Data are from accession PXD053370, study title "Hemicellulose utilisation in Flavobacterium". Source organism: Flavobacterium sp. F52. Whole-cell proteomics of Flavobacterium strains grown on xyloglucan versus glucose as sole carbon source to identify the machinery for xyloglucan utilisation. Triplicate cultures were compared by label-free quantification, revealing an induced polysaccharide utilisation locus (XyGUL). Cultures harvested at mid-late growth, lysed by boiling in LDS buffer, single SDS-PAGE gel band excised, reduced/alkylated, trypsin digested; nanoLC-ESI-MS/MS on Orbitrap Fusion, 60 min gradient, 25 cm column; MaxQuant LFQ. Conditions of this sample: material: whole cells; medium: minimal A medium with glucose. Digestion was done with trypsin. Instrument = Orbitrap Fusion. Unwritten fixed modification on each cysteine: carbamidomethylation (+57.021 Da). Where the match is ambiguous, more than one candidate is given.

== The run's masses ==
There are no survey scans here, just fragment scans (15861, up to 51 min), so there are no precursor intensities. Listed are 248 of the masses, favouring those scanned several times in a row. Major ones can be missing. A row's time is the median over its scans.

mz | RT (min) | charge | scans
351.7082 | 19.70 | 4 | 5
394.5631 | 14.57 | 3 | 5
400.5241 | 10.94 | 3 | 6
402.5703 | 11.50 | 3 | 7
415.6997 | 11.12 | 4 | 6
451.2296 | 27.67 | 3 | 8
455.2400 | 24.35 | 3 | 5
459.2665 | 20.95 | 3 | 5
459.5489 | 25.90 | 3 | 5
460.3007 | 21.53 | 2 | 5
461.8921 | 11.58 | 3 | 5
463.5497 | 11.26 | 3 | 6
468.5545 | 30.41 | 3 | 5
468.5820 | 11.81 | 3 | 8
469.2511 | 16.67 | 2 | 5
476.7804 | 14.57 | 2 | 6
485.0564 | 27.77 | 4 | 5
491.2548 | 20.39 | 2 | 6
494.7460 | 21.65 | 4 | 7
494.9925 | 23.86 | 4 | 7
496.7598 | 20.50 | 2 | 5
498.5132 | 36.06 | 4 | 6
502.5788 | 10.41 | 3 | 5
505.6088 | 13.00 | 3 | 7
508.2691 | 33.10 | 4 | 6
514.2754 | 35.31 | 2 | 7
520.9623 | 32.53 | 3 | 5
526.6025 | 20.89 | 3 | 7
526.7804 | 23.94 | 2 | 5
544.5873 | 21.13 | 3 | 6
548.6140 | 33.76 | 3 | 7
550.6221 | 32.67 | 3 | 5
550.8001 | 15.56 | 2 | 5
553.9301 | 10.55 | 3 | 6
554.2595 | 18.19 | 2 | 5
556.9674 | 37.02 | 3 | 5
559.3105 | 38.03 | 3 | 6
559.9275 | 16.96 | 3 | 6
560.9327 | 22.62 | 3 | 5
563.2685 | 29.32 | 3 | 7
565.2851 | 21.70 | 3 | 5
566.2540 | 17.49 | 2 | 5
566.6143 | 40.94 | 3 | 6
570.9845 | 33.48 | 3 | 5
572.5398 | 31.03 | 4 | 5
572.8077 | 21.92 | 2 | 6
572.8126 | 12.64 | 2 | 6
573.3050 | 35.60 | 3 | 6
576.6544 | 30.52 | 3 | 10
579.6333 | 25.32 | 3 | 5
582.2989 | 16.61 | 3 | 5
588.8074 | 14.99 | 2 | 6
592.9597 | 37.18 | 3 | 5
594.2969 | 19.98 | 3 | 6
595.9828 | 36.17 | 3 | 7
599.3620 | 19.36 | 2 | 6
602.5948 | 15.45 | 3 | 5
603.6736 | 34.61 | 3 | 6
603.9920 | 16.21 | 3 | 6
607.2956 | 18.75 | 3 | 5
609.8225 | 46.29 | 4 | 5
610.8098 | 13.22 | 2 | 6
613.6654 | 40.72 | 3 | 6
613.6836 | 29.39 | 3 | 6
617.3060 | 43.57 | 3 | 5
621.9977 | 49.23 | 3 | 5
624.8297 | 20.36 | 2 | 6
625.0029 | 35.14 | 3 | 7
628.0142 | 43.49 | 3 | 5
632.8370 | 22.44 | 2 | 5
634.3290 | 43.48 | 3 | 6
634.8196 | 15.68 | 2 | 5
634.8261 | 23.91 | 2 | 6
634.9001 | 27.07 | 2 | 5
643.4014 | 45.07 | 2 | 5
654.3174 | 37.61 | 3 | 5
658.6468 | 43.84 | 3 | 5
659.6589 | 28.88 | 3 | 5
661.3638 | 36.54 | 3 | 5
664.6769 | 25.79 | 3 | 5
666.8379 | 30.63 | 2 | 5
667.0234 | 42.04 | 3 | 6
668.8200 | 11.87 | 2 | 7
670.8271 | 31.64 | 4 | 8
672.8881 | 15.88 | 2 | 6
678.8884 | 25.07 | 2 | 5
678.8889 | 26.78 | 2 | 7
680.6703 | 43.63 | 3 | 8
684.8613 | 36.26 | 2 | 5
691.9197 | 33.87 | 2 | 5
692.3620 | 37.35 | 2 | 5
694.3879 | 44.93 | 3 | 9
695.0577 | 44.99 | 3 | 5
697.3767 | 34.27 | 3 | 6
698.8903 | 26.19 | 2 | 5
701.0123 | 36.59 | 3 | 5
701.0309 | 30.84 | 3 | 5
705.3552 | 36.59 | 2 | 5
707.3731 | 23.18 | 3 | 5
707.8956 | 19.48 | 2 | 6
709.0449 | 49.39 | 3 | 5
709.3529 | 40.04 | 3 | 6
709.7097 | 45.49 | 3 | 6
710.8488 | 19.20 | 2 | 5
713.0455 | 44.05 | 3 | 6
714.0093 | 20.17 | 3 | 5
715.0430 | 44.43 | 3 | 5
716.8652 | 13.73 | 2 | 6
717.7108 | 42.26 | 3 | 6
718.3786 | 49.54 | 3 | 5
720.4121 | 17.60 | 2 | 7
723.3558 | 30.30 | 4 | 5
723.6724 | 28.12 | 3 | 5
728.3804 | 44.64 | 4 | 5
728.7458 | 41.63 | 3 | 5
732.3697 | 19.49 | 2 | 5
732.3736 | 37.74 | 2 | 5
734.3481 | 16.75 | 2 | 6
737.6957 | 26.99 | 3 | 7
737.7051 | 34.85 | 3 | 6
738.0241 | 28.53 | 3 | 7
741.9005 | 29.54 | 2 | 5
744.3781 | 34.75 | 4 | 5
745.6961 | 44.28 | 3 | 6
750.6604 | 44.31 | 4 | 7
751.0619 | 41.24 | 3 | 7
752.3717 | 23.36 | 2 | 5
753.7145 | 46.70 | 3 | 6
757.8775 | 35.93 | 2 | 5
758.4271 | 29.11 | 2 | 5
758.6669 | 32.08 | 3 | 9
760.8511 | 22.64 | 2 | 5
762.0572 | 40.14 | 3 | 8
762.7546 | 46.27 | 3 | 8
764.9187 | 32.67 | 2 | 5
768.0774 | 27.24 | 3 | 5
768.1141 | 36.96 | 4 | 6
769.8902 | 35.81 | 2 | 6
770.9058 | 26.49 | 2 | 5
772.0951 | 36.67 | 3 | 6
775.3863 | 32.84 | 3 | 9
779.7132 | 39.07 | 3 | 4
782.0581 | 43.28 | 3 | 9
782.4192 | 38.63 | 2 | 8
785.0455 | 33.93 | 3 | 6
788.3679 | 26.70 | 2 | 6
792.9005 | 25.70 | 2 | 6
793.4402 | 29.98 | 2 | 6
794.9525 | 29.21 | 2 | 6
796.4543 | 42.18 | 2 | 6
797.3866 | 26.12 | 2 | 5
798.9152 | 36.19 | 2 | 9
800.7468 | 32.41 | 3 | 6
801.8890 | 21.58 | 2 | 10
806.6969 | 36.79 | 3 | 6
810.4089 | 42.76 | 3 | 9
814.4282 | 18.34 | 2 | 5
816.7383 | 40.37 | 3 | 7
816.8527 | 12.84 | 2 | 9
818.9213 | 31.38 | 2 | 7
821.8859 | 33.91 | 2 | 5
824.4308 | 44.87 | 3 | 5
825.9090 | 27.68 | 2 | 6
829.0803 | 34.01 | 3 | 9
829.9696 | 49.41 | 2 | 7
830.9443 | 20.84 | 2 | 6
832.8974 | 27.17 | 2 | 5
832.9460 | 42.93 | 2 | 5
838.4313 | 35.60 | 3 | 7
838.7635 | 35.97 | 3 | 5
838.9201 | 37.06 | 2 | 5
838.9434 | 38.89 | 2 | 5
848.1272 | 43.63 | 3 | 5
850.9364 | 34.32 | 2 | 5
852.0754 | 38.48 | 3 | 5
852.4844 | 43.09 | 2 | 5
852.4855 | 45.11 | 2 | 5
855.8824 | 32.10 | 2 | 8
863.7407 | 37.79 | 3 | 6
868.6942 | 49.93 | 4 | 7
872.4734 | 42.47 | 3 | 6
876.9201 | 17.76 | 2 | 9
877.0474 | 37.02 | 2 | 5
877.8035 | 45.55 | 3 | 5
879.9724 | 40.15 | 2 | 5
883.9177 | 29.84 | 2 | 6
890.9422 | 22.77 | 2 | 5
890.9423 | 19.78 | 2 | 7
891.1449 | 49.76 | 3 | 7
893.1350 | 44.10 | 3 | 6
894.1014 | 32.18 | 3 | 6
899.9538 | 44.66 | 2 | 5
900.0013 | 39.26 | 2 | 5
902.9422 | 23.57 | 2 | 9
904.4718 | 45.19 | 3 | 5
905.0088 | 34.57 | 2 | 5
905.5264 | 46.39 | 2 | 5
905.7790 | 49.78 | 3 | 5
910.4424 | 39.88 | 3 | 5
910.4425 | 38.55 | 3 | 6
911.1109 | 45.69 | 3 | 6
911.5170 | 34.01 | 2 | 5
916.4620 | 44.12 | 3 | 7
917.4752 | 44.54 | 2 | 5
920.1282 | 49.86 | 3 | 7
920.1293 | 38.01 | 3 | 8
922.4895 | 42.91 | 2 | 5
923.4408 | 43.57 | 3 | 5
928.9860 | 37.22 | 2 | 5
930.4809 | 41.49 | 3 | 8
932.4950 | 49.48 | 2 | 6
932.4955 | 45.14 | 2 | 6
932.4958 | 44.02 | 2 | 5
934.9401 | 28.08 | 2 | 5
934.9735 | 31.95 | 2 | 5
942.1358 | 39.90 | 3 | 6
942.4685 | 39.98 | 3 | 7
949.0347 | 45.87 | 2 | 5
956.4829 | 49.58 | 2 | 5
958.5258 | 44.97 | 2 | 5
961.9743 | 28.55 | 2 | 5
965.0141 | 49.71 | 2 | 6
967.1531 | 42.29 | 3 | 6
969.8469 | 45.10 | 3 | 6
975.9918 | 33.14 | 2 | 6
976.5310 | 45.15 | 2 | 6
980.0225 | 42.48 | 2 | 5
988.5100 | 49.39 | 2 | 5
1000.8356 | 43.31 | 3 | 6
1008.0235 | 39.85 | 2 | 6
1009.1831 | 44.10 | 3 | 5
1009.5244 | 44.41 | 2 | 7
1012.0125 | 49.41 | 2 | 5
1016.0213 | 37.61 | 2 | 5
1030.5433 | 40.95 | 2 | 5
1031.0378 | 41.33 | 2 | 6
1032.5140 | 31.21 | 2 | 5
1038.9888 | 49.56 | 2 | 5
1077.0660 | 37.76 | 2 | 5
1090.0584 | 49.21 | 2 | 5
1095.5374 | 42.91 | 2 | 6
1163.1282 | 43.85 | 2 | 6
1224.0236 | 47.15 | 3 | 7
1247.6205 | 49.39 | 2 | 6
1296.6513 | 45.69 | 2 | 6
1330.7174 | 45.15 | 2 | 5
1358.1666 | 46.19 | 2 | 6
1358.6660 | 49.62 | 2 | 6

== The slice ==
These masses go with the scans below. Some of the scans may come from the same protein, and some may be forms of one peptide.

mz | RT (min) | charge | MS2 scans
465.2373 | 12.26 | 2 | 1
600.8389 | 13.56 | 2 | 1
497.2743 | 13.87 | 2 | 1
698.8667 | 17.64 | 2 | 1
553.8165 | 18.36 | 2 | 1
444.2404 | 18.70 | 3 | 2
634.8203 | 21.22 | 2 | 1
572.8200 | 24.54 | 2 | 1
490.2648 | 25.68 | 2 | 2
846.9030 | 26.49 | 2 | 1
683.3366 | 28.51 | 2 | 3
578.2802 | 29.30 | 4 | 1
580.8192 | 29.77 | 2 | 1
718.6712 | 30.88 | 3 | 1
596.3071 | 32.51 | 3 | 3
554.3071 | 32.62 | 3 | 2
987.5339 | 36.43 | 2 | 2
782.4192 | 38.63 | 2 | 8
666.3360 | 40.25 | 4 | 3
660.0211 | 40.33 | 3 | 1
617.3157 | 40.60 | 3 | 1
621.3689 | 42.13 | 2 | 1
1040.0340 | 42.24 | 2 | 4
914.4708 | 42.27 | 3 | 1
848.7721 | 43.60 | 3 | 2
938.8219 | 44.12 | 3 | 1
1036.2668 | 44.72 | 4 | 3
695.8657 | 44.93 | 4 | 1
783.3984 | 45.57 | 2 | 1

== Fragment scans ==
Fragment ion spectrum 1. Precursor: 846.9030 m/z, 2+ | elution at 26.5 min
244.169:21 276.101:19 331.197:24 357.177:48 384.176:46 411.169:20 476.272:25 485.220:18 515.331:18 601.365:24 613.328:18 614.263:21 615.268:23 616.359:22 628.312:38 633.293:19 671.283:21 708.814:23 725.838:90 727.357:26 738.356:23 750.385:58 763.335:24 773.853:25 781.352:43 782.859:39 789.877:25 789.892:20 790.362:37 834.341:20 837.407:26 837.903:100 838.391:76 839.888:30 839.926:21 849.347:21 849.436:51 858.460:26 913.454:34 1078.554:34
Identified fragments: y(4) 476.272 | y(5) +H 613.328 | y(6) +H 750.385 | y(7) +Y 913.454 | y(11)++ 725.838 | y(12)++ +E 790.362 | b(3) +LEN 357.177 | b(5) +FE 633.293 | b(12)++ 773.853 | y(12)-H2O++ 781.352 | b(6)-NH3 763.335 | p-H2O++ 837.903 | p-NH3++ 838.391
First choice: LENFEFYHHDITK
How sure: 0.99
Other possibilities: nothing close
Protein: UDP-glucuronate decarboxylase (NU08_0632, A0A444W2D9, Flavobacterium anhuiense)

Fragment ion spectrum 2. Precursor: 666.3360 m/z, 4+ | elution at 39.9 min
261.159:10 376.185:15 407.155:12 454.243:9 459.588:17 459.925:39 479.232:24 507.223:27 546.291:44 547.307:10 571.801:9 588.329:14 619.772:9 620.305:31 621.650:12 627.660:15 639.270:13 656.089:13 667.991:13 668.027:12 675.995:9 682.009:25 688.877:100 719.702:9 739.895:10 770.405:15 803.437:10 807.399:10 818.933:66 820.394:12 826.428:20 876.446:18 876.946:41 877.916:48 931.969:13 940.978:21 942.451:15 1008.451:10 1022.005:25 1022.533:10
Identified fragments: y(11)++ 688.877 | y(11)+++ 459.588 | y(12)++ +Y 770.405 | y(13)++ +P 818.933 | y(13)+++ 546.291 | y(14)++ +D 876.446 | y(16)++ +YQ 1022.005 | b(4) 507.223 | b(5) +I 620.305 | y(15)-NH3++ 931.969 | b(8)-H2O 1008.451 | a(4) 479.232 | internal FI 261.159 | internal IDF 376.185 | internal YQD 407.155
First choice: MIDFIYQDPYPILKDDTQYRK
How sure: 0.90
Other possibilities: nothing close
Protein: Fumarate hydratase class I (NU08_2947, A0A444VWW3, Flavobacterium anhuiense)

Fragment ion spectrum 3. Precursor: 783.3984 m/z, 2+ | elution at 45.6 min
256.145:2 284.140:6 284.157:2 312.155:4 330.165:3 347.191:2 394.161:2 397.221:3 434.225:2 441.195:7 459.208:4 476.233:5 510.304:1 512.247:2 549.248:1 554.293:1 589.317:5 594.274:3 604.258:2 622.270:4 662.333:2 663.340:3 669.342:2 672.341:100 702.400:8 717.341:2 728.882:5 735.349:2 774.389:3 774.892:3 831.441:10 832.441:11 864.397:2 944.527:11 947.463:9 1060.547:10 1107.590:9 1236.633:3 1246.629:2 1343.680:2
Identified fragments: y(3) +EAK 347.191 | y(4) +E 476.233 | y(5) +L 589.317 | y(6) +L 702.400 | y(7) +E 831.441 | y(8) +L 944.527 | y(9) +Y 1107.590 | y(9)++ 554.293 | y(10) +E 1236.633 | y(11)++ +T 669.342 | b(3) +DLT 330.165 | b(4) +E 459.208 | b(5) +Y 622.270 | b(6) +L 735.349 | b(7) +E 864.397 | b(3)-H2O 312.155 | b(4)-H2O 441.195 | b(5)-H2O 604.258 | b(6)-H2O 717.341 | a(5) 594.274 | p-H2O++ 774.389 | p-NH3++ 774.892 | internal TEY 394.161 | y(7) isotope 832.441
First choice: DLTEYLELLEEAK
How sure: 0.99
Other possibilities: nothing close
Protein: Threonine--tRNA ligase (thrS, A0ABY0M127, Flavobacterium anhuiense)

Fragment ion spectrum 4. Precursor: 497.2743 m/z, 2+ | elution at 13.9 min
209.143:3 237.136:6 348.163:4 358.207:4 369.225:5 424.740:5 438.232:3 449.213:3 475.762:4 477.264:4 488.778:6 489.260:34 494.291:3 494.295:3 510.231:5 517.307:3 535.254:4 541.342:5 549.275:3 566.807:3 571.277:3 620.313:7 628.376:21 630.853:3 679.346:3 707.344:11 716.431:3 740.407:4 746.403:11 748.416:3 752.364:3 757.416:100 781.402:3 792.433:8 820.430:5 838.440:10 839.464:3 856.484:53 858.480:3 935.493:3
Identified fragments: y(5) 541.342 | y(6) +S 628.376 | y(7) +E 757.416 | y(8) +V 856.484 | b(2) +HV 237.136 | b(5) +ESG 510.231 | y(8)-NH3 839.464 | b(3)-H2O 348.163
First choice: HVESGPLVR
How sure: 0.99
Other possibilities: nothing close
Protein: Lipoyl synthase (lipA, A0AAC9GJQ8, Flavobacterium anhuiense)
Apparently also in the isolation window: RGYTAASLR, charge 2, m/z 497.78; its peaks: y(5) 517.307 | b(5) 549.275 | b(6) 620.313 | b(7) 707.344 | b(8) 820.430 | y(8) 838.440

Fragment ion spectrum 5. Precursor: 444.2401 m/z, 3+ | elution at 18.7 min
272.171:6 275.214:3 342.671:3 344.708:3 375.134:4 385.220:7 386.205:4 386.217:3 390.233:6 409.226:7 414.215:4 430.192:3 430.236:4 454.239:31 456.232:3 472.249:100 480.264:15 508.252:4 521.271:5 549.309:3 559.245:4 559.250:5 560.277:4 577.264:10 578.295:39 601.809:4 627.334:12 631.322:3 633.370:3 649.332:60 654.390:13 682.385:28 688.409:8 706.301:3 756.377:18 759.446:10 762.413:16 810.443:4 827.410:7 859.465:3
Identified fragments: y(3) +DKK 390.233 | y(4) +M 521.271 | y(5) +G 578.295 | y(6) +A 649.332 | y(7) +L 762.413 | y(8) +P 859.465 | y(8)++ 430.236 | b(3) +RDL 385.220 | b(4) +S 472.249 | b(6) +PL 682.385 | b(8) +AG 810.443 | y(5)-H2O 560.277 | y(6)-H2O 631.322 | b(4)-H2O 454.239 | a(6) 654.390 | internal AGMD 375.134
First choice: RDLSPLAGMDKK
How sure: 0.99
Other possibilities: nothing close

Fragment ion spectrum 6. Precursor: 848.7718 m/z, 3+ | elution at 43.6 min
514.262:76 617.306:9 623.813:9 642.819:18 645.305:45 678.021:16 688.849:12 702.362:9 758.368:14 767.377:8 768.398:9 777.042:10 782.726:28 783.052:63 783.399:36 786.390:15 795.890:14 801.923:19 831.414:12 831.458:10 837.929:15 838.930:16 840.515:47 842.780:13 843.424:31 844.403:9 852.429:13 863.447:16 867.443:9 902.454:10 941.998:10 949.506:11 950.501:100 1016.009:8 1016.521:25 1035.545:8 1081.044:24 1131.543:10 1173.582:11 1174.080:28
Identified fragments: y(14)++ 801.923 | y(17)++ +PSL 950.501 | y(18)++ +M 1016.009 | y(20)++ +WE 1173.582 | y(20)+++ 782.726 | b(4) 514.262 | b(5) +M 645.305 | y(17)-NH3++ 941.998 | a(5) 617.306 | p-H2O+++ 842.780 | y(20)++ isotope 1174.080
First choice: VVWEMPSLGTFNLHASLLPNYR
How sure: 0.60
Other possibilities: nothing close
Protein: Methionyl-tRNA formyltransferase (fmt, A0AAC9D0S9, Flavobacterium anhuiense), if the peptide is right

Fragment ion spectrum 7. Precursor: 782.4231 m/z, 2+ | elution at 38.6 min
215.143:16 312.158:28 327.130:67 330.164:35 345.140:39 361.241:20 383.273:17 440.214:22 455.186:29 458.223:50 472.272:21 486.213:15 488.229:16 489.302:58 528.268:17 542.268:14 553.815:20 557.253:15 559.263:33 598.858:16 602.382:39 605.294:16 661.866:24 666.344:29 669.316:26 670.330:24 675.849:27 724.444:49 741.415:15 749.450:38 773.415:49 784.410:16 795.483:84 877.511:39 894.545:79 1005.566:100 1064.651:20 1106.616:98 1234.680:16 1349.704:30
Identified fragments: y(3) +TLK 361.241 | y(4) +Q 489.302 | y(5) +L 602.382 | y(6) +F 749.450 | y(7) +Q 877.511 | y(9) +GA 1005.566 | y(10) +T 1106.616 | y(10)++ 553.815 | y(12) +GA 1234.680 | y(13) +D 1349.704 | b(2) +TI 215.143 | b(3) +D 330.164 | b(5) +GA 458.223 | b(6) +T 559.263 | y(4)-NH3 472.272 | y(13)-H2O++ 666.344 | b(3)-H2O 312.158 | b(5)-H2O 440.214 | b(8)-H2O 669.316 | p-H2O++ 773.415 | internal DGAT 345.140
First choice: TIDGATGAQFLQTLK
How sure: 0.99
Other possibilities: nothing close
Protein: Dihydrolipoamide acetyltransferase component of pyruvate dehydrogenase complex (NU08_1149, A0A444W3L8, Flavobacterium anhuiense)

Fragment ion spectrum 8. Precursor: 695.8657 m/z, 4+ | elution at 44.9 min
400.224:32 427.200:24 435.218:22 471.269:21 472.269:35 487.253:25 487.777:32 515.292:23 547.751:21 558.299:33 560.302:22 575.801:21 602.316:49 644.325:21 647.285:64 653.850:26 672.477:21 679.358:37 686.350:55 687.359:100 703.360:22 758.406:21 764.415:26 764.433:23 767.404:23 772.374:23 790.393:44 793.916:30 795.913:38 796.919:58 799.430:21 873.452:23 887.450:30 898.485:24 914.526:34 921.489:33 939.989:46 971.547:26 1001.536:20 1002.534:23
Identified fragments: y(3) +HDR 427.200 | y(5) +GY 647.285 | y(7) +LL 873.452 | y(13)++ 767.404 | y(14)++ +G 795.913 | b(6) 602.316 | b(7) +T 703.360 | b(8) +S 790.393 | y(13)-H2O++ 758.406 | y(16)-NH3++ 887.450 | b(8)-H2O 772.374 | b(10)-NH3++ 487.253 | b(20)-NH3++ 1002.534
First choice: VKESASTSISSLGLDGVLYLLGYHDR
How sure: 0.90
Other possibilities: nothing close
Protein: Phosphoserine phosphatase (NU08_4064, A0A444VTL3, Flavobacterium anhuiense)

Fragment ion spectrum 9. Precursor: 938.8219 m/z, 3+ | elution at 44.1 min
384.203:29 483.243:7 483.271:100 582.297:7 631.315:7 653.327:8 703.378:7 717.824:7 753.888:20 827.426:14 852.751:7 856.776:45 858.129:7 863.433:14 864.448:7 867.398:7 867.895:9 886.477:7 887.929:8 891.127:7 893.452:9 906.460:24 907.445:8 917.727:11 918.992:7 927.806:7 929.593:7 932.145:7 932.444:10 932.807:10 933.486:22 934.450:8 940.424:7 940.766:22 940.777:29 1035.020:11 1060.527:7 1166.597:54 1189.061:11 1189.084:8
Identified fragments: y(21)++ 1166.597 | y(23)+++ +HV 856.776 | b(3) +FVH 384.203 | b(4) +V 483.271 | b(13)++ 753.888 | b(14)++ +F 827.426 | b(16)++ +AS 906.460
First choice: FVHVPGDLDYILHFASPASPIDYLK
How sure: 0.60
Other possibilities: nothing close
Protein: UDP-glucuronate decarboxylase (NU08_0632, A0A444W2D9, Flavobacterium anhuiense), if the peptide is right

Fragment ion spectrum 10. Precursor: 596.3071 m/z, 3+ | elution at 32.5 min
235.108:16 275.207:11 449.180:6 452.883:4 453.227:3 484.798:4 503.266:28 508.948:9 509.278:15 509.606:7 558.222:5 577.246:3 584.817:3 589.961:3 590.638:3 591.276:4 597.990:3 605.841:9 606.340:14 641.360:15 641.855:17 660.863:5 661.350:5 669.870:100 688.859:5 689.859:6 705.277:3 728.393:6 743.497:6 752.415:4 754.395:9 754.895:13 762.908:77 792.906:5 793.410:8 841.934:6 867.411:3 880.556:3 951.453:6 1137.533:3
Identified fragments: y(2) +KK 275.207 | y(6) 743.497 | y(7) +H 880.556 | y(10)++ +QDS 605.841 | y(11)++ +A 641.360 | y(12)++ +G 669.870 | y(13)++ +W 762.908 | b(3) +DFW 449.180 | y(12)-H2O++ 660.863 | y(12)-NH3++ 661.350 | y(13)-NH3++ 754.395 | a(2) 235.108 | y(13)-NH3++ isotope 754.895
First choice: DFWGAQDSHLEIIKK
How sure: 0.99
Other possibilities: nothing close

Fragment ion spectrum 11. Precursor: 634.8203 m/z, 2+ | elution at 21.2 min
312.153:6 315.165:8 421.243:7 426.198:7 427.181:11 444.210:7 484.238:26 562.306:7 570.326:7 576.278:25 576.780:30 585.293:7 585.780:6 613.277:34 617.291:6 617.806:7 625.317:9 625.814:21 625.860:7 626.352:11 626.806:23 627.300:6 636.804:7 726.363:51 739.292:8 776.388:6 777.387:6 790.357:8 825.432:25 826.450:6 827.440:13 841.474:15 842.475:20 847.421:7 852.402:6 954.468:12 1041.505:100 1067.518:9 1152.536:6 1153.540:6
Identified fragments: y(4) 484.238 | y(5) +E 613.277 | y(6) +L 726.363 | y(7) +V 825.432 | y(8) +E 954.468 | y(9) +S 1041.505 | b(3) +VQS 315.165 | b(4) +E 444.210 | y(10)-NH3 1152.536 | y(10)-H2O++ 576.278 | b(4)-H2O 426.198 | b(4)-NH3 427.181 | p-H2O++ 625.814 | y(10)-H2O++ isotope 576.780 | y(10)-NH3 isotope 1153.540
First choice: VQSEVLESYSK
How sure: 0.99
Other possibilities: nothing close
Protein: 16S rRNA (Cytosine967-C5)-methyltransferase (SAMN02927916_2773, A0ABY0LU03, Flavobacterium anhuiense)

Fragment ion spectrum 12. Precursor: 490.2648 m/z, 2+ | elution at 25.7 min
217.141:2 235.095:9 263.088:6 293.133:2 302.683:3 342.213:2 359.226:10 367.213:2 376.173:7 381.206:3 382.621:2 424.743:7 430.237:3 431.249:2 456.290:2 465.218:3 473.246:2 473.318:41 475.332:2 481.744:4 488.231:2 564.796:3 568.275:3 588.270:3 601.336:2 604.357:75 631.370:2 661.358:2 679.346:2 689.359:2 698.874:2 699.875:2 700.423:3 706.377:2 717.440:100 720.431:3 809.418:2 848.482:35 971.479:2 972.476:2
Identified fragments: y(4) 473.318 | y(5) +M 604.357 | y(5)++ 302.683 | y(6) +L 717.440 | y(6)++ 359.226 | y(7) +M 848.482 | y(7)++ 424.743 | b(2) +MM 263.088 | b(3) +L 376.173 | y(4)-NH3 456.290 | y(6)-NH3 700.423 | a(2) 235.095 | p-NH3++ 481.744
First choice: MMLMGLKR
How sure: 0.99
Other possibilities: nothing close
Protein: Acyl-CoA dehydrogenase (SAMN02927916_2748, A0ABY0LTT2, Flavobacterium anhuiense)

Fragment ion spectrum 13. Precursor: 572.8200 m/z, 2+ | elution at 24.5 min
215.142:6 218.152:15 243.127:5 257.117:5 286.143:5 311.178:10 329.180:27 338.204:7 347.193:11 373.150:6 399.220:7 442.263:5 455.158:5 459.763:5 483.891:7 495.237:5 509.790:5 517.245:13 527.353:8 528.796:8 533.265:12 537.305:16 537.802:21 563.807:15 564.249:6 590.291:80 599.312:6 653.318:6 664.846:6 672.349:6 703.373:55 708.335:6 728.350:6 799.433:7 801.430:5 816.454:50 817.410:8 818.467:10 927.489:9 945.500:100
Identified fragments: y(2) +AK 218.152 | y(3) +E 347.193 | y(4) +W 533.265 | y(5) +G 590.291 | y(6) +L 703.373 | y(7) +L 816.454 | y(8) +E 945.500 | y(9)++ +K 537.305 | b(3) +AKE 329.180 | b(4) +L 442.263 | b(8) 927.489 | y(7)-NH3 799.433 | p-H2O++ 563.807 | internal GWE 373.150
First choice: AKELLGWEAK
How sure: 0.85
Other possibilities: AKEILGWEAK (0.15)
Protein: UDP-glucuronate decarboxylase (NU08_0632, A0A444W2D9, Flavobacterium anhuiense)

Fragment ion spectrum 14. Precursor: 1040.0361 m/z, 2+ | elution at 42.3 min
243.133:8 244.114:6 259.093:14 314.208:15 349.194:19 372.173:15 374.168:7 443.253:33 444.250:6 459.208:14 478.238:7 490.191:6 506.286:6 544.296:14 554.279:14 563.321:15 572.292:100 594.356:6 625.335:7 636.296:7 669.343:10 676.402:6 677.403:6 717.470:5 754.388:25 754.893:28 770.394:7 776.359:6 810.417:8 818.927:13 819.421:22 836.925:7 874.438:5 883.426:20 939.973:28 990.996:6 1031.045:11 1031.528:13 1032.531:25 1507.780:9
Identified fragments: y(3) +MAK 349.194 | y(5) +TI 563.321 | y(6) +I 676.402 | y(14) 1507.780 | y(14)++ 754.388 | y(15)++ +E 818.927 | y(16)++ +E 883.426 | y(17)++ +I 939.973 | b(3) +TVI 314.208 | b(4) +E 443.253 | b(5) +E 572.292 | b(6) +P 669.343 | b(7) +T 770.394 | y(15)-NH3++ 810.417 | y(16)-H2O++ 874.438 | b(5)-H2O 554.279 | a(5) 544.296 | p-H2O++ 1031.045 | p-NH3++ 1031.528 | internal IE 243.133 | internal EE 259.093 | internal IEE 372.173 | y(14)++ isotope 754.893
First choice: TVIEEPTGNVYEAITIMAK
How sure: 0.99
Other possibilities: nothing close
Protein: RNA polymerase Rpb6 (BB050_04289, A0A1G5GU61, Flavobacterium anhuiense)

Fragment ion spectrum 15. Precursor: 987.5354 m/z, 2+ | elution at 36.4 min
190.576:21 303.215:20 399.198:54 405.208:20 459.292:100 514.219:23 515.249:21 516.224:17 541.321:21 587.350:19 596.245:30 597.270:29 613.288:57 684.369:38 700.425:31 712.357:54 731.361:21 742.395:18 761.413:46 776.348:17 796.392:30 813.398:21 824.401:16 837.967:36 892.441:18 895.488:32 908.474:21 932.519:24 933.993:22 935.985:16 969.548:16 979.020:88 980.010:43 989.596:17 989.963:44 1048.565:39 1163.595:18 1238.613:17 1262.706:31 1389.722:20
Identified fragments: y(4) 459.292 | y(5) +Q 587.350 | y(6) +L 700.425 | y(9) +GQY 1048.565 | y(11) +TI 1262.706 | y(15)++ 837.967 | b(4) 399.198 | b(5) +D 514.219 | b(6) +V 613.288 | b(7) +V 712.357 | b(8) +T 813.398 | b(8)-NH3 796.392 | b(9)-H2O 908.474 | p-NH3++ 979.020 | internal QYL 405.208
First choice: NANVDVVTIGQYLQPSKK
How sure: 0.99
Other possibilities: nothing close
Protein: Lipoyl synthase (lipA, A0AAC9GJQ8, Flavobacterium anhuiense)

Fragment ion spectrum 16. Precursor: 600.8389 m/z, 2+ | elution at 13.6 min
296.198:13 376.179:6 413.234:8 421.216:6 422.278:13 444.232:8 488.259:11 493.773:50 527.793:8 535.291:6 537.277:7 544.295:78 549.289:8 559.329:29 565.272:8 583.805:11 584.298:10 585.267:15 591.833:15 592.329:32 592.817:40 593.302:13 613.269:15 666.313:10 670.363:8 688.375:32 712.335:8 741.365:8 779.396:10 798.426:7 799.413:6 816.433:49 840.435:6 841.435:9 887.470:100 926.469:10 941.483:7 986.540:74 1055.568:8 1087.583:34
Identified fragments: y(3) +FKK 422.278 | y(4) +H 559.329 | y(5) +E 688.375 | y(6) +Q 816.433 | y(7) +A 887.470 | y(7)++ 444.232 | y(8) +V 986.540 | y(8)++ 493.773 | y(9) +T 1087.583 | y(9)++ 544.295 | b(7) 779.396 | b(8) +F 926.469 | y(5)-H2O 670.363 | y(6)-H2O 798.426 | y(6)-NH3 799.413 | y(9)-H2O++ 535.291 | b(3)-H2O 296.198 | p-H2O++ 591.833 | p-NH3++ 592.329
First choice: ITVAQEHFKK
How sure: 0.99
Other possibilities: nothing close

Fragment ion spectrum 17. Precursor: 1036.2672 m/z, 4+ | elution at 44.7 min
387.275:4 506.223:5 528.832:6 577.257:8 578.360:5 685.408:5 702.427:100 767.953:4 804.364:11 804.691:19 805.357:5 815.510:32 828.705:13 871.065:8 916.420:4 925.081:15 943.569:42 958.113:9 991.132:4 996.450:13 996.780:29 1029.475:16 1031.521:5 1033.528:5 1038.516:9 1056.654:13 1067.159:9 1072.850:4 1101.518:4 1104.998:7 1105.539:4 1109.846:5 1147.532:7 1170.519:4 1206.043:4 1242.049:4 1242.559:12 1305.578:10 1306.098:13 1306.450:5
Identified fragments: y(3) +LVR 387.275 | y(6) +PAF 702.427 | y(7) +I 815.510 | y(8) +Q 943.569 | y(9) +L 1056.654 | y(9)++ 528.832 | y(10)++ +V 578.360 | y(12)++ +VD 685.408 | b(20)++ 1104.998 | b(21)++ +M 1170.519 | b(22)++ +A 1206.043 | b(22)+++ 804.364 | b(24)++ +AQ 1305.578 | b(25)+++ +Y 925.081 | b(26)+++ +V 958.113 | b(27)+++ +D 996.450 | b(28)+++ +V 1029.475 | b(29)+++ +L 1067.159 | b(30)+++ +Q 1109.846 | b(31)+++ +I 1147.532 | internal QYVD 506.223 | b(22)+++ isotope 804.691 | b(27)+++ isotope 996.780
First choice: VSETFHVPTVTDIHTNEDADMAAQYVDVLQIPAFLVR
How sure: 0.90
Other possibilities: nothing close

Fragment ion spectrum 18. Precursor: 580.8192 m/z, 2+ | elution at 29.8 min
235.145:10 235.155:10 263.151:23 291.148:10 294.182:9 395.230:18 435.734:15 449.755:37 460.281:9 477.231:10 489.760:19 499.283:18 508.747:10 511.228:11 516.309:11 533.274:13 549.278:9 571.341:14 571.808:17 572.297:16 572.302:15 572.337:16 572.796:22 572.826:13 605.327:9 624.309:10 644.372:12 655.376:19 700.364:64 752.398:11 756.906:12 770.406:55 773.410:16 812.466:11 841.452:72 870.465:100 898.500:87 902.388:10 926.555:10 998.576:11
Identified fragments: y(2) +FK 294.182 | y(3) +T 395.230 | y(5) +FI 655.376 | y(6) +D 770.406 | y(7) +K 898.500 | y(7)++ 449.755 | y(8)++ +V 499.283 | y(6)-H2O 752.398 | a(2) 235.145 | p-H2O++ 571.808 | p-NH3++ 572.302 | internal DFIT 477.231
First choice: YVKDFITFK
How sure: 0.99
Other possibilities: nothing close
Protein: 4,5:9,10-diseco-3-hydroxy-5,9, 17-trioxoandrosta-1(10),2-diene-4-oate hydrolase (hsaD, A0AAC9D004, Flavobacterium anhuiense)

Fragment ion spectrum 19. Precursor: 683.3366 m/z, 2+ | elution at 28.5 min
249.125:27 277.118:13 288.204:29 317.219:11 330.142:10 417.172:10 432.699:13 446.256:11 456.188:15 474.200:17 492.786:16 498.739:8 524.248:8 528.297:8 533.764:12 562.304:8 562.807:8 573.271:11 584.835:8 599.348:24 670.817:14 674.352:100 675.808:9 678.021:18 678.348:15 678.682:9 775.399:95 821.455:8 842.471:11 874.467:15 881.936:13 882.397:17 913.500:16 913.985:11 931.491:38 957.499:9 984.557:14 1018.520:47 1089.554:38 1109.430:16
Identified fragments: y(3) +VAK 317.219 | y(4) +E 446.256 | y(6) +PM 674.352 | y(7) +T 775.399 | y(8) +V 874.467 | y(9) +G 931.491 | y(10) +S 1018.520 | y(11) +A 1089.554 | b(2) +EF 277.118 | b(3)-H2O 330.142 | b(4)-H2O 417.172 | b(5)-H2O 474.200 | b(6)-H2O 573.271 | a(2) 249.125
First choice: EFASGVTPMEVAK
How sure: 0.99
Other possibilities: nothing close
Protein: Threonine--tRNA ligase (thrS, A0ABY0M127, Flavobacterium anhuiense)

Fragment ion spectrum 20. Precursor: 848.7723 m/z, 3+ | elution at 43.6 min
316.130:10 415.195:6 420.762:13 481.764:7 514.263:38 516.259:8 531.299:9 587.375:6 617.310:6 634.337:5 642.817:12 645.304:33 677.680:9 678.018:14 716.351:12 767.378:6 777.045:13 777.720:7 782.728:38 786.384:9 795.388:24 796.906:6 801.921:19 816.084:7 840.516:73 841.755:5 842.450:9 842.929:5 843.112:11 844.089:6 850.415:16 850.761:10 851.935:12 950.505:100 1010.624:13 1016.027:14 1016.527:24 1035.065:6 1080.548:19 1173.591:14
Identified fragments: y(14)++ 801.921 | y(17)++ +PSL 950.505 | y(18)++ +M 1016.027 | y(19)++ +E 1080.548 | y(20)++ +W 1173.591 | y(20)+++ 782.728 | b(4) 514.263 | b(5) +M 645.304 | a(5) 617.310 | internal MPS 316.130 | internal VWE 415.195 | y(18)++ isotope 1016.527
First choice: VVWEMPSLGTFNLHASLLPNYR
How sure: 0.60
Other possibilities: nothing close
Protein: Methionyl-tRNA formyltransferase (fmt, A0AAC9D0S9, Flavobacterium anhuiense), if the peptide is right

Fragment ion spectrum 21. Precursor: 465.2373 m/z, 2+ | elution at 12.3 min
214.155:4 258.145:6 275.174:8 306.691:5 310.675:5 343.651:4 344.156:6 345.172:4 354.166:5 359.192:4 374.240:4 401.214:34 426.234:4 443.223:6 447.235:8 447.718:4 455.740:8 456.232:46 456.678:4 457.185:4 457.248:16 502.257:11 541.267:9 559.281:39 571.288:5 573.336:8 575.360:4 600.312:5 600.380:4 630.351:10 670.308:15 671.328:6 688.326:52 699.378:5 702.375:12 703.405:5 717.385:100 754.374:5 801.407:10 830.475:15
Identified fragments: y(3) +PER 401.214 | y(4) +T 502.257 | y(5) +G 559.281 | y(6) +E 688.326 | y(7) +L 801.407 | y(5)-H2O 541.267 | y(6)-H2O 670.308 | b(3)-NH3 354.166 | a(2) 214.155 | p-H2O++ 456.232
First choice: QLEGTPER
How sure: 0.99
Other possibilities: nothing close
Protein: 16S rRNA (Cytosine967-C5)-methyltransferase (SAMN02927916_2773, A0ABY0LU03, Flavobacterium anhuiense)

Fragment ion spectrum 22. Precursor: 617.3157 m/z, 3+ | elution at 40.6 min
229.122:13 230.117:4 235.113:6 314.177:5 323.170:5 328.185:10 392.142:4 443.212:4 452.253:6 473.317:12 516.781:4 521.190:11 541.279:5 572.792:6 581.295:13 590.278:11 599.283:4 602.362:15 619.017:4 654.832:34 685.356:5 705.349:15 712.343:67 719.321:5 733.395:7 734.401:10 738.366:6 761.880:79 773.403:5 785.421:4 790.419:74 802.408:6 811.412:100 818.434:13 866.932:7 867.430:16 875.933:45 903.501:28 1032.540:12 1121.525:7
Identified fragments: y(4) 473.317 | y(5) +E 602.362 | y(6) +M 733.395 | y(7) +G 790.419 | y(8) +L 903.501 | y(8)++ 452.253 | y(9) +E 1032.540 | y(9)++ 516.781 | y(10)++ +E 581.295 | y(11)++ +F 654.832 | y(12)++ +D 712.343 | y(13)++ +V 761.880 | y(14)++ +V 811.412 | y(14)+++ 541.279 | y(15)++ +E 875.933 | b(2) +VE 229.122 | b(3) +V 328.185 | y(7)-NH3 773.403 | y(10)-NH3++ 572.792 | y(14)-H2O++ 802.408 | y(15)-H2O++ 866.932 | y(15)-NH3++ 867.430 | internal DFE 392.142 | internal EVVD 443.212
First choice: VEVVDFEELGMEAVRK
How sure: 0.99
Other possibilities: nothing close
Protein: Fumarate hydratase class I (NU08_2947, A0A444VWW3, Flavobacterium anhuiense)

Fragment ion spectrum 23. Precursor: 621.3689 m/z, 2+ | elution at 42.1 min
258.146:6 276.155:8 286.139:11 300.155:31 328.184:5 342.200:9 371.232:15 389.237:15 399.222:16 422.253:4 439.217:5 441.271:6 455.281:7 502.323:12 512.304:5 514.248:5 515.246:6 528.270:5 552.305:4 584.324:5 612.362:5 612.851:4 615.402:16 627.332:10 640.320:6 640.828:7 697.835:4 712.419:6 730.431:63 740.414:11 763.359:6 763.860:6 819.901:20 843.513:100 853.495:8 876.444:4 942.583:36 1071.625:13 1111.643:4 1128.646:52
Identified fragments: y(2) +EK 276.155 | y(3) +I 389.237 | y(4) +I 502.323 | y(5) +L 615.402 | y(6) +D 730.431 | y(7) +L 843.513 | y(8) +V 942.583 | y(9) +E 1071.625 | y(10) +G 1128.646 | b(3) +IGE 300.155 | b(4) +V 399.222 | b(5) +L 512.304 | b(6) +D 627.332 | b(7) +L 740.414 | b(8) +I 853.495 | y(2)-H2O 258.146 | y(3)-H2O 371.232 | y(6)-H2O 712.419 | p-H2O++ 612.362 | p-NH3++ 612.851 | internal GEV 286.139 | internal VLD 328.184 | internal EVL 342.200 | internal VLDL 441.271 | internal LDLI 455.281
First choice: IGEVLDLIIEK
How sure: 0.99
Other possibilities: nothing close
Protein: Phosphate acetyltransferase (NU08_3896, A0A444VTY6, Flavobacterium anhuiense)

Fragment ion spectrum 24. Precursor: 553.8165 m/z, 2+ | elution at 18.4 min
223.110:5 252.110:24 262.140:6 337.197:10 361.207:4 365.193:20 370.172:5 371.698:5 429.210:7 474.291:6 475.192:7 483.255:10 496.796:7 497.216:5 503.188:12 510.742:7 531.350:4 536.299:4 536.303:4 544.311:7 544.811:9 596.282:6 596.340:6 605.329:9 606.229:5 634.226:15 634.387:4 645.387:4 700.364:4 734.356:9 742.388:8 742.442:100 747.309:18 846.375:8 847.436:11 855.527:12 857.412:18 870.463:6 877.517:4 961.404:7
Identified fragments: y(5) 531.350 | y(6) +N 645.387 | y(7) +P 742.442 | y(8) +I 855.527 | y(9)++ +H 496.796 | b(3) +GGH 252.110 | b(4) +I 365.193 | b(8) 734.356 | b(9) +I 847.436 | a(4) 337.197 | p-H2O++ 544.811 | internal PNTG 370.172 | internal PNTGI 483.255 | internal PNTGII 596.340
First choice: GGHIPNTGIIK
How sure: 0.99
Other possibilities: nothing close
Protein: Threonine--tRNA ligase (thrS, A0ABY0M127, Flavobacterium anhuiense)
Apparently also in the isolation window: SYDHMLVDK, charge 2, m/z 554.26; its peaks: y(2) 262.140 | y(3) 361.207 | y(4) 474.291 | b(4) 503.188 | y(5) 605.329 | b(5) 634.226 | y(6) 742.388 | b(6) 747.309 | b(7) 846.375 | y(7) 857.412 | b(8) 961.404

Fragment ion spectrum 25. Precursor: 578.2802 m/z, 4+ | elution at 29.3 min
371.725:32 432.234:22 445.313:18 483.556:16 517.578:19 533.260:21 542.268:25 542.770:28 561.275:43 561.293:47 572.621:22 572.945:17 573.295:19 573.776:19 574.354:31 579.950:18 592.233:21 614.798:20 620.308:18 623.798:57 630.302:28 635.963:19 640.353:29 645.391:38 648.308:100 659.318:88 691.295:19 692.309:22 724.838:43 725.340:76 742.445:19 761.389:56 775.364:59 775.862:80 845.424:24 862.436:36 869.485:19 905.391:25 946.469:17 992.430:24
Identified fragments: y(5) 561.293 | y(7) +FH 845.424 | y(8) +T 946.469 | y(9)++ +H 542.268 | y(10)++ +Y 623.798 | y(11)++ +A 659.318 | y(12)++ +M 724.838 | y(12)+++ 483.556 | y(13)++ +T 775.364 | b(3) +RFQ 432.234 | b(4) +E 561.275 | b(5) +S 648.308 | b(6) +I 761.389 | b(7) +T 862.436 | y(9)-H2O++ 533.260 | y(10)-H2O++ 614.798 | b(5)-H2O 630.302 | a(5) 620.308 | p-H2O++++ 573.776 | y(9)++ isotope 542.770 | y(12)++ isotope 725.340 | y(13)++ isotope 775.862
First choice: RFQESITMAYHTFHGVETR
How sure: 0.99
Other possibilities: nothing close
Protein: UDP-glucuronate decarboxylase (NU08_0632, A0A444W2D9, Flavobacterium anhuiense)

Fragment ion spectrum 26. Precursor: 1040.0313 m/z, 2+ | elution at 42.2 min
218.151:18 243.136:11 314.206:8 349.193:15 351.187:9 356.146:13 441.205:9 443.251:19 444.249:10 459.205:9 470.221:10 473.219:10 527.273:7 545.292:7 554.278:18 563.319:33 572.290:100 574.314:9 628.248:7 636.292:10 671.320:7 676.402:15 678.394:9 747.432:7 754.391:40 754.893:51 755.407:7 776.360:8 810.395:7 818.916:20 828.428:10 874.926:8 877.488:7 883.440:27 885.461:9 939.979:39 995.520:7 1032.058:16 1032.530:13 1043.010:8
Same precursor as scan 14 and at about the same time. Shared peaks include that scan's b(5), y(3), y(5), y(6), y(14)++, y(15)++, y(16)++ and y(17)++.
Identified fragments: y(2) +AK 218.151 | y(3) +M 349.193 | y(5) +TI 563.319 | y(6) +I 676.402 | y(7) +A 747.432 | y(14)++ 754.391 | y(15)++ +E 818.916 | y(16)++ +E 883.440 | y(17)++ +I 939.979 | b(3) +TVI 314.206 | b(4) +E 443.251 | b(5) +E 572.290 | y(15)-NH3++ 810.395 | y(16)-NH3++ 874.926 | b(5)-H2O 554.278 | internal EEP 356.146 | y(14)++ isotope 754.893
First choice: TVIEEPTGNVYEAITIMAK
How sure: 0.99
Other possibilities: nothing close
Protein: RNA polymerase Rpb6 (BB050_04289, A0A1G5GU61, Flavobacterium anhuiense)

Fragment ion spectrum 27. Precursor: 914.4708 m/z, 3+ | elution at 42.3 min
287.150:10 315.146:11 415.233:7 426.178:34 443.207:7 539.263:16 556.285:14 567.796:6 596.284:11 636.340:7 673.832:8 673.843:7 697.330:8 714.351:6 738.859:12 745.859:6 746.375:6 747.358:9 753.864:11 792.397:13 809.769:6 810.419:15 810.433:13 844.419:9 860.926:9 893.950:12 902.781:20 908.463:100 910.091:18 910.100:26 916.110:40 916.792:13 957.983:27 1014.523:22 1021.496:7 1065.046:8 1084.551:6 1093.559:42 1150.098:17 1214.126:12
Identified fragments: y(13)++ 844.419 | y(14)++ +V 893.950 | y(15)++ +Q 957.983 | y(16)++ +I 1014.523 | y(17)++ +T 1065.046 | y(18)++ +G 1093.559 | y(19)++ +L 1150.098 | y(20)++ +Q 1214.126 | b(2) +QW 315.146 | b(3) +Q 443.207 | b(4) +L 556.285 | b(6) +GT 714.351 | y(18)-H2O++ 1084.551 | b(3)-NH3 426.178 | b(4)-NH3 539.263 | b(5)-NH3 596.284 | b(6)-NH3 697.330 | b(7)-NH3 810.419 | a(2) 287.150 | p-H2O+++ 908.463
First choice: QWQLGTIQVDYNLPERFELTYK
How sure: 0.90
Other possibilities: nothing close
Protein: Threonine--tRNA ligase (thrS, A0ABY0M127, Flavobacterium anhuiense)

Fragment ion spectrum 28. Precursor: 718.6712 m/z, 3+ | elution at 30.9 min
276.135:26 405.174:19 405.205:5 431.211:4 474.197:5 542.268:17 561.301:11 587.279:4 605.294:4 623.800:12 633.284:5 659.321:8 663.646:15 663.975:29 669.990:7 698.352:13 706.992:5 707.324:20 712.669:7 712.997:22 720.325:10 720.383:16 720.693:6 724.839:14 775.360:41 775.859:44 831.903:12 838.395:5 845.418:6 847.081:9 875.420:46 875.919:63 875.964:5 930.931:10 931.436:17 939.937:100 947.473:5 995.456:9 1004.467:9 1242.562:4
Against scan 25, the neutral mass is about 156.10 Da lighter. Shared peaks include scan 25's y(5), y(7), y(9)++, y(10)++, y(11)++, y(12)++ and y(13)++. Shifted by that mass: scan 25's b(3) to 276.135 (b(2) here), b(4) to 405.174 (b(3) here), b(6) to 605.294 (b(5) here).
Identified fragments: y(3) +ETR 405.205 | y(5) +GV 561.301 | y(6) +H 698.352 | y(7) +F 845.418 | y(9)++ +HT 542.268 | y(10)++ +Y 623.800 | y(11)++ +A 659.321 | y(12)++ +M 724.839 | y(13)++ +T 775.360 | y(14)++ +I 831.903 | b(2) +FQ 276.135 | b(3) +E 405.174 | b(5) +SI 605.294 | b(15)++ 875.420 | b(16)++ +E 939.937 | y(16)-NH3++ 931.436 | y(17)-NH3++ 995.456 | b(4)-H2O 474.197 | b(5)-H2O 587.279 | b(12)-NH3++ 720.325 | b(16)-H2O++ 930.931 | p-H2O+++ 712.669 | p-NH3+++ 712.997 | internal ESIT 431.211 | y(13)++ isotope 775.859 | b(15)++ isotope 875.919
First choice: FQESITMAYHTFHGVETR
How sure: 0.99
Other possibilities: nothing close
Protein: UDP-glucuronate decarboxylase (NU08_0632, A0A444W2D9, Flavobacterium anhuiense)

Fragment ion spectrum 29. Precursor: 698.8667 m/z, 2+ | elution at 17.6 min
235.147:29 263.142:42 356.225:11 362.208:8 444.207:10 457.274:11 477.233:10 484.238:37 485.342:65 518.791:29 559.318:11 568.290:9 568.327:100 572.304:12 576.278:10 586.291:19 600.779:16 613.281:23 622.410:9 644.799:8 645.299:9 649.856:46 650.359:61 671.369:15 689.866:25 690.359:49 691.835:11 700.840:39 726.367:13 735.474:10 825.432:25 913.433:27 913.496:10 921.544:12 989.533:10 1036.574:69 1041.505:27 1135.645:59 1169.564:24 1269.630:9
Compared with scan 11, this peptide measures about 128.09 Da heavier. The peaks in common include that scan's y(4), y(5), y(6), y(7) and y(9). Shifted by that mass: that scan's b(4) to 572.304 (b(5) here).
Identified fragments: y(4) 484.238 | y(5) +E 613.281 | y(6) +L 726.367 | y(7) +V 825.432 | y(9) +SE 1041.505 | y(10) +Q 1169.564 | b(3) +KVQ 356.225 | b(5) +SE 572.304 | b(6) +V 671.369 | b(8) +LE 913.496 | y(10)-H2O++ 576.278 | p-H2O++ 689.866 | p-NH3++ 690.359 | internal VQSE 444.207
First choice: KVQSEVLESYSK
How sure: 0.99
Other possibilities: nothing close
Protein: 16S rRNA (Cytosine967-C5)-methyltransferase (SAMN02927916_2773, A0ABY0LU03, Flavobacterium anhuiense)

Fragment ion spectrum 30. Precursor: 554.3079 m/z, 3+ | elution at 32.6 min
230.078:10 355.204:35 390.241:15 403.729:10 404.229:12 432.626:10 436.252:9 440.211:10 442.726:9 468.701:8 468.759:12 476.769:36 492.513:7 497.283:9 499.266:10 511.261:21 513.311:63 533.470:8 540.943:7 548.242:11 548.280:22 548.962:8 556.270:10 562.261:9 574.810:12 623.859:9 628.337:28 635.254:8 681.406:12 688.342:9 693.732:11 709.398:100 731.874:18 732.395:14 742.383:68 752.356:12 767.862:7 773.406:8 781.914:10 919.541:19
Identified fragments: y(4) 513.311 | y(5) +D 628.337 | y(6) +N 742.383 | y(8)++ +PI 476.769 | b(4) 499.266 | b(6) +PL 709.398 | b(6)++ 355.204 | b(7)++ +P 403.729 | b(8) +I 919.541 | b(10)++ +ND 574.810 | a(6) 681.406 | internal ND 230.078 | internal PIND 440.211 | internal YHPL 511.261
First choice: VVYHPLPINDPLQR
How sure: 0.90
Other possibilities: nothing close
Protein: UDP-glucuronate decarboxylase (NU08_0632, A0A444W2D9, Flavobacterium anhuiense)

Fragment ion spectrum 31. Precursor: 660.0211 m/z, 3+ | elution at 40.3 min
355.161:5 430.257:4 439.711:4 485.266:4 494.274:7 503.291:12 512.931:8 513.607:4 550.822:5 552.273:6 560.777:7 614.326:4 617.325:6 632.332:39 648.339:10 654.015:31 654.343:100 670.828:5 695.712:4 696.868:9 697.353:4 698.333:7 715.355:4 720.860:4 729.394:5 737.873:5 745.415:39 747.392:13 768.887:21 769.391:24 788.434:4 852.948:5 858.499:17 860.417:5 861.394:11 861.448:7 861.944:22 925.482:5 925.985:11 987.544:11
Identified fragments: y(4) 503.291 | y(5) +E 632.332 | y(6) +L 745.415 | y(7) +L 858.499 | y(8) +E 987.544 | y(8)++ 494.274 | y(9)++ +L 550.822 | y(11)++ +EY 696.868 | y(12)++ +T 747.392 | y(14)++ +DL 861.448 | b(4) 485.266 | b(6) +TE 715.355 | b(7)++ +Y 439.711 | b(9)++ +LE 560.777 | b(10)++ +L 617.325 | y(5)-H2O 614.326 | b(3)-NH3 355.161 | b(6)-H2O 697.353 | b(6)-NH3 698.333 | b(7)-H2O 860.417 | b(7)-NH3 861.394 | p-H2O+++ 654.015 | p-NH3+++ 654.343
First choice: QKDLTEYLELLEEAKR
How sure: 0.99
Other possibilities: nothing close
Protein: Threonine--tRNA ligase (thrS, A0ABY0M127, Flavobacterium anhuiense)

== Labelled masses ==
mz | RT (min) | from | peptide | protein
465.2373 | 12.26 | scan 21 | QLEGTPER | 16S rRNA (Cytosine967-C5)-methyltransferase (A0ABY0LU03)
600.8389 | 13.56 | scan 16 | ITVAQEHFKK | -
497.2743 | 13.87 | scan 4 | HVESGPLVR | lipA
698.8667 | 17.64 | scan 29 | KVQSEVLESYSK | 16S rRNA (Cytosine967-C5)-methyltransferase (A0ABY0LU03)
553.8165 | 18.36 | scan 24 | GGHIPNTGIIK | thrS
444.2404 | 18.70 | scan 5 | RDLSPLAGMDKK | -
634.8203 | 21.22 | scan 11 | VQSEVLESYSK | 16S rRNA (Cytosine967-C5)-methyltransferase (A0ABY0LU03)
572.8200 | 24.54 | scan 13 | AKELLGWEAK | UDP-glucuronate decarboxylase (A0A444W2D9)
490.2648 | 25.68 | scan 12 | MMLMGLKR | Acyl-CoA dehydrogenase (A0ABY0LTT2)
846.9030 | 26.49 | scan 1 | LENFEFYHHDITK | UDP-glucuronate decarboxylase (A0A444W2D9)
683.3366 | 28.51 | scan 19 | EFASGVTPMEVAK | thrS
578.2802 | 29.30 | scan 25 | RFQESITMAYHTFHGVETR | UDP-glucuronate decarboxylase (A0A444W2D9)
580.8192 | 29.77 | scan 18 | YVKDFITFK | hsaD
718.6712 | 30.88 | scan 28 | FQESITMAYHTFHGVETR | UDP-glucuronate decarboxylase (A0A444W2D9)
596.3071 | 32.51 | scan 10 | DFWGAQDSHLEIIKK | -
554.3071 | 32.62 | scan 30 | VVYHPLPINDPLQR | UDP-glucuronate decarboxylase (A0A444W2D9)
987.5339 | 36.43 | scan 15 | NANVDVVTIGQYLQPSKK | lipA
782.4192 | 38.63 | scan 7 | TIDGATGAQFLQTLK | Dihydrolipoamide acetyltransferase component of pyruvate dehydrogenase complex (A0A444W3L8)
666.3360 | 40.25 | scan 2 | MIDFIYQDPYPILKDDTQYRK | Fumarate hydratase class I (A0A444VWW3)
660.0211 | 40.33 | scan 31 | QKDLTEYLELLEEAKR | thrS
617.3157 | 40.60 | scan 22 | VEVVDFEELGMEAVRK | Fumarate hydratase class I (A0A444VWW3)
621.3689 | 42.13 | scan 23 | IGEVLDLIIEK | Phosphate acetyltransferase (A0A444VTY6)
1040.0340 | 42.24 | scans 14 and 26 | TVIEEPTGNVYEAITIMAK | RNA polymerase Rpb6 (A0A1G5GU61)
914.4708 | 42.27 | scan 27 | QWQLGTIQVDYNLPERFELTYK | thrS
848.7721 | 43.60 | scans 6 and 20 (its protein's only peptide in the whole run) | VVWEMPSLGTFNLHASLLPNYR (uncertain) | fmt, if the peptide is right (rests on one peptide)
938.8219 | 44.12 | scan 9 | FVHVPGDLDYILHFASPASPIDYLK (uncertain) | UDP-glucuronate decarboxylase (A0A444W2D9), if the peptide is right
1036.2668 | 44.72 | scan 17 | VSETFHVPTVTDIHTNEDADMAAQYVDVLQIPAFLVR | -
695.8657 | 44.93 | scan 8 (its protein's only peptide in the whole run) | VKESASTSISSLGLDGVLYLLGYHDR | Phosphoserine phosphatase (A0A444VTL3) (rests on one peptide)
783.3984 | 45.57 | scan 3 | DLTEYLELLEEAK | thrS

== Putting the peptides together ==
- Scans 1, 13, 25, 28 and 30: 5 peptides of UDP-glucuronate decarboxylase (NU08_0632, A0A444W2D9, Flavobacterium anhuiense). These scans cover residues 48-60, 151-169, 263-276 and 283-292 of its 327 residues. Scan 9 may belong here too.
- Scans 2 and 22: 2 peptides of Fumarate hydratase class I (NU08_2947, A0A444VWW3, Flavobacterium anhuiense). These scans cover residues 1-21 and 496-511 of its 534 residues.
- Scans 3, 19, 24, 27 and 31: 5 peptides of Threonine--tRNA ligase (thrS, A0ABY0M127, Flavobacterium anhuiense). These scans cover residues 13-25, 181-191, 223-238 and 482-503 of its 648 residues.
- Scans 4 and 15: 2 peptides of Lipoyl synthase (lipA, A0AAC9GJQ8, Flavobacterium anhuiense). These scans cover residues 226-243 and 270-278 of its 288 residues.
- Scans 11, 21 and 29: 3 peptides of 16S rRNA (Cytosine967-C5)-methyltransferase (SAMN02927916_2773, A0ABY0LU03, Flavobacterium anhuiense). These scans cover residues 96-103 and 330-341 of its 404 residues.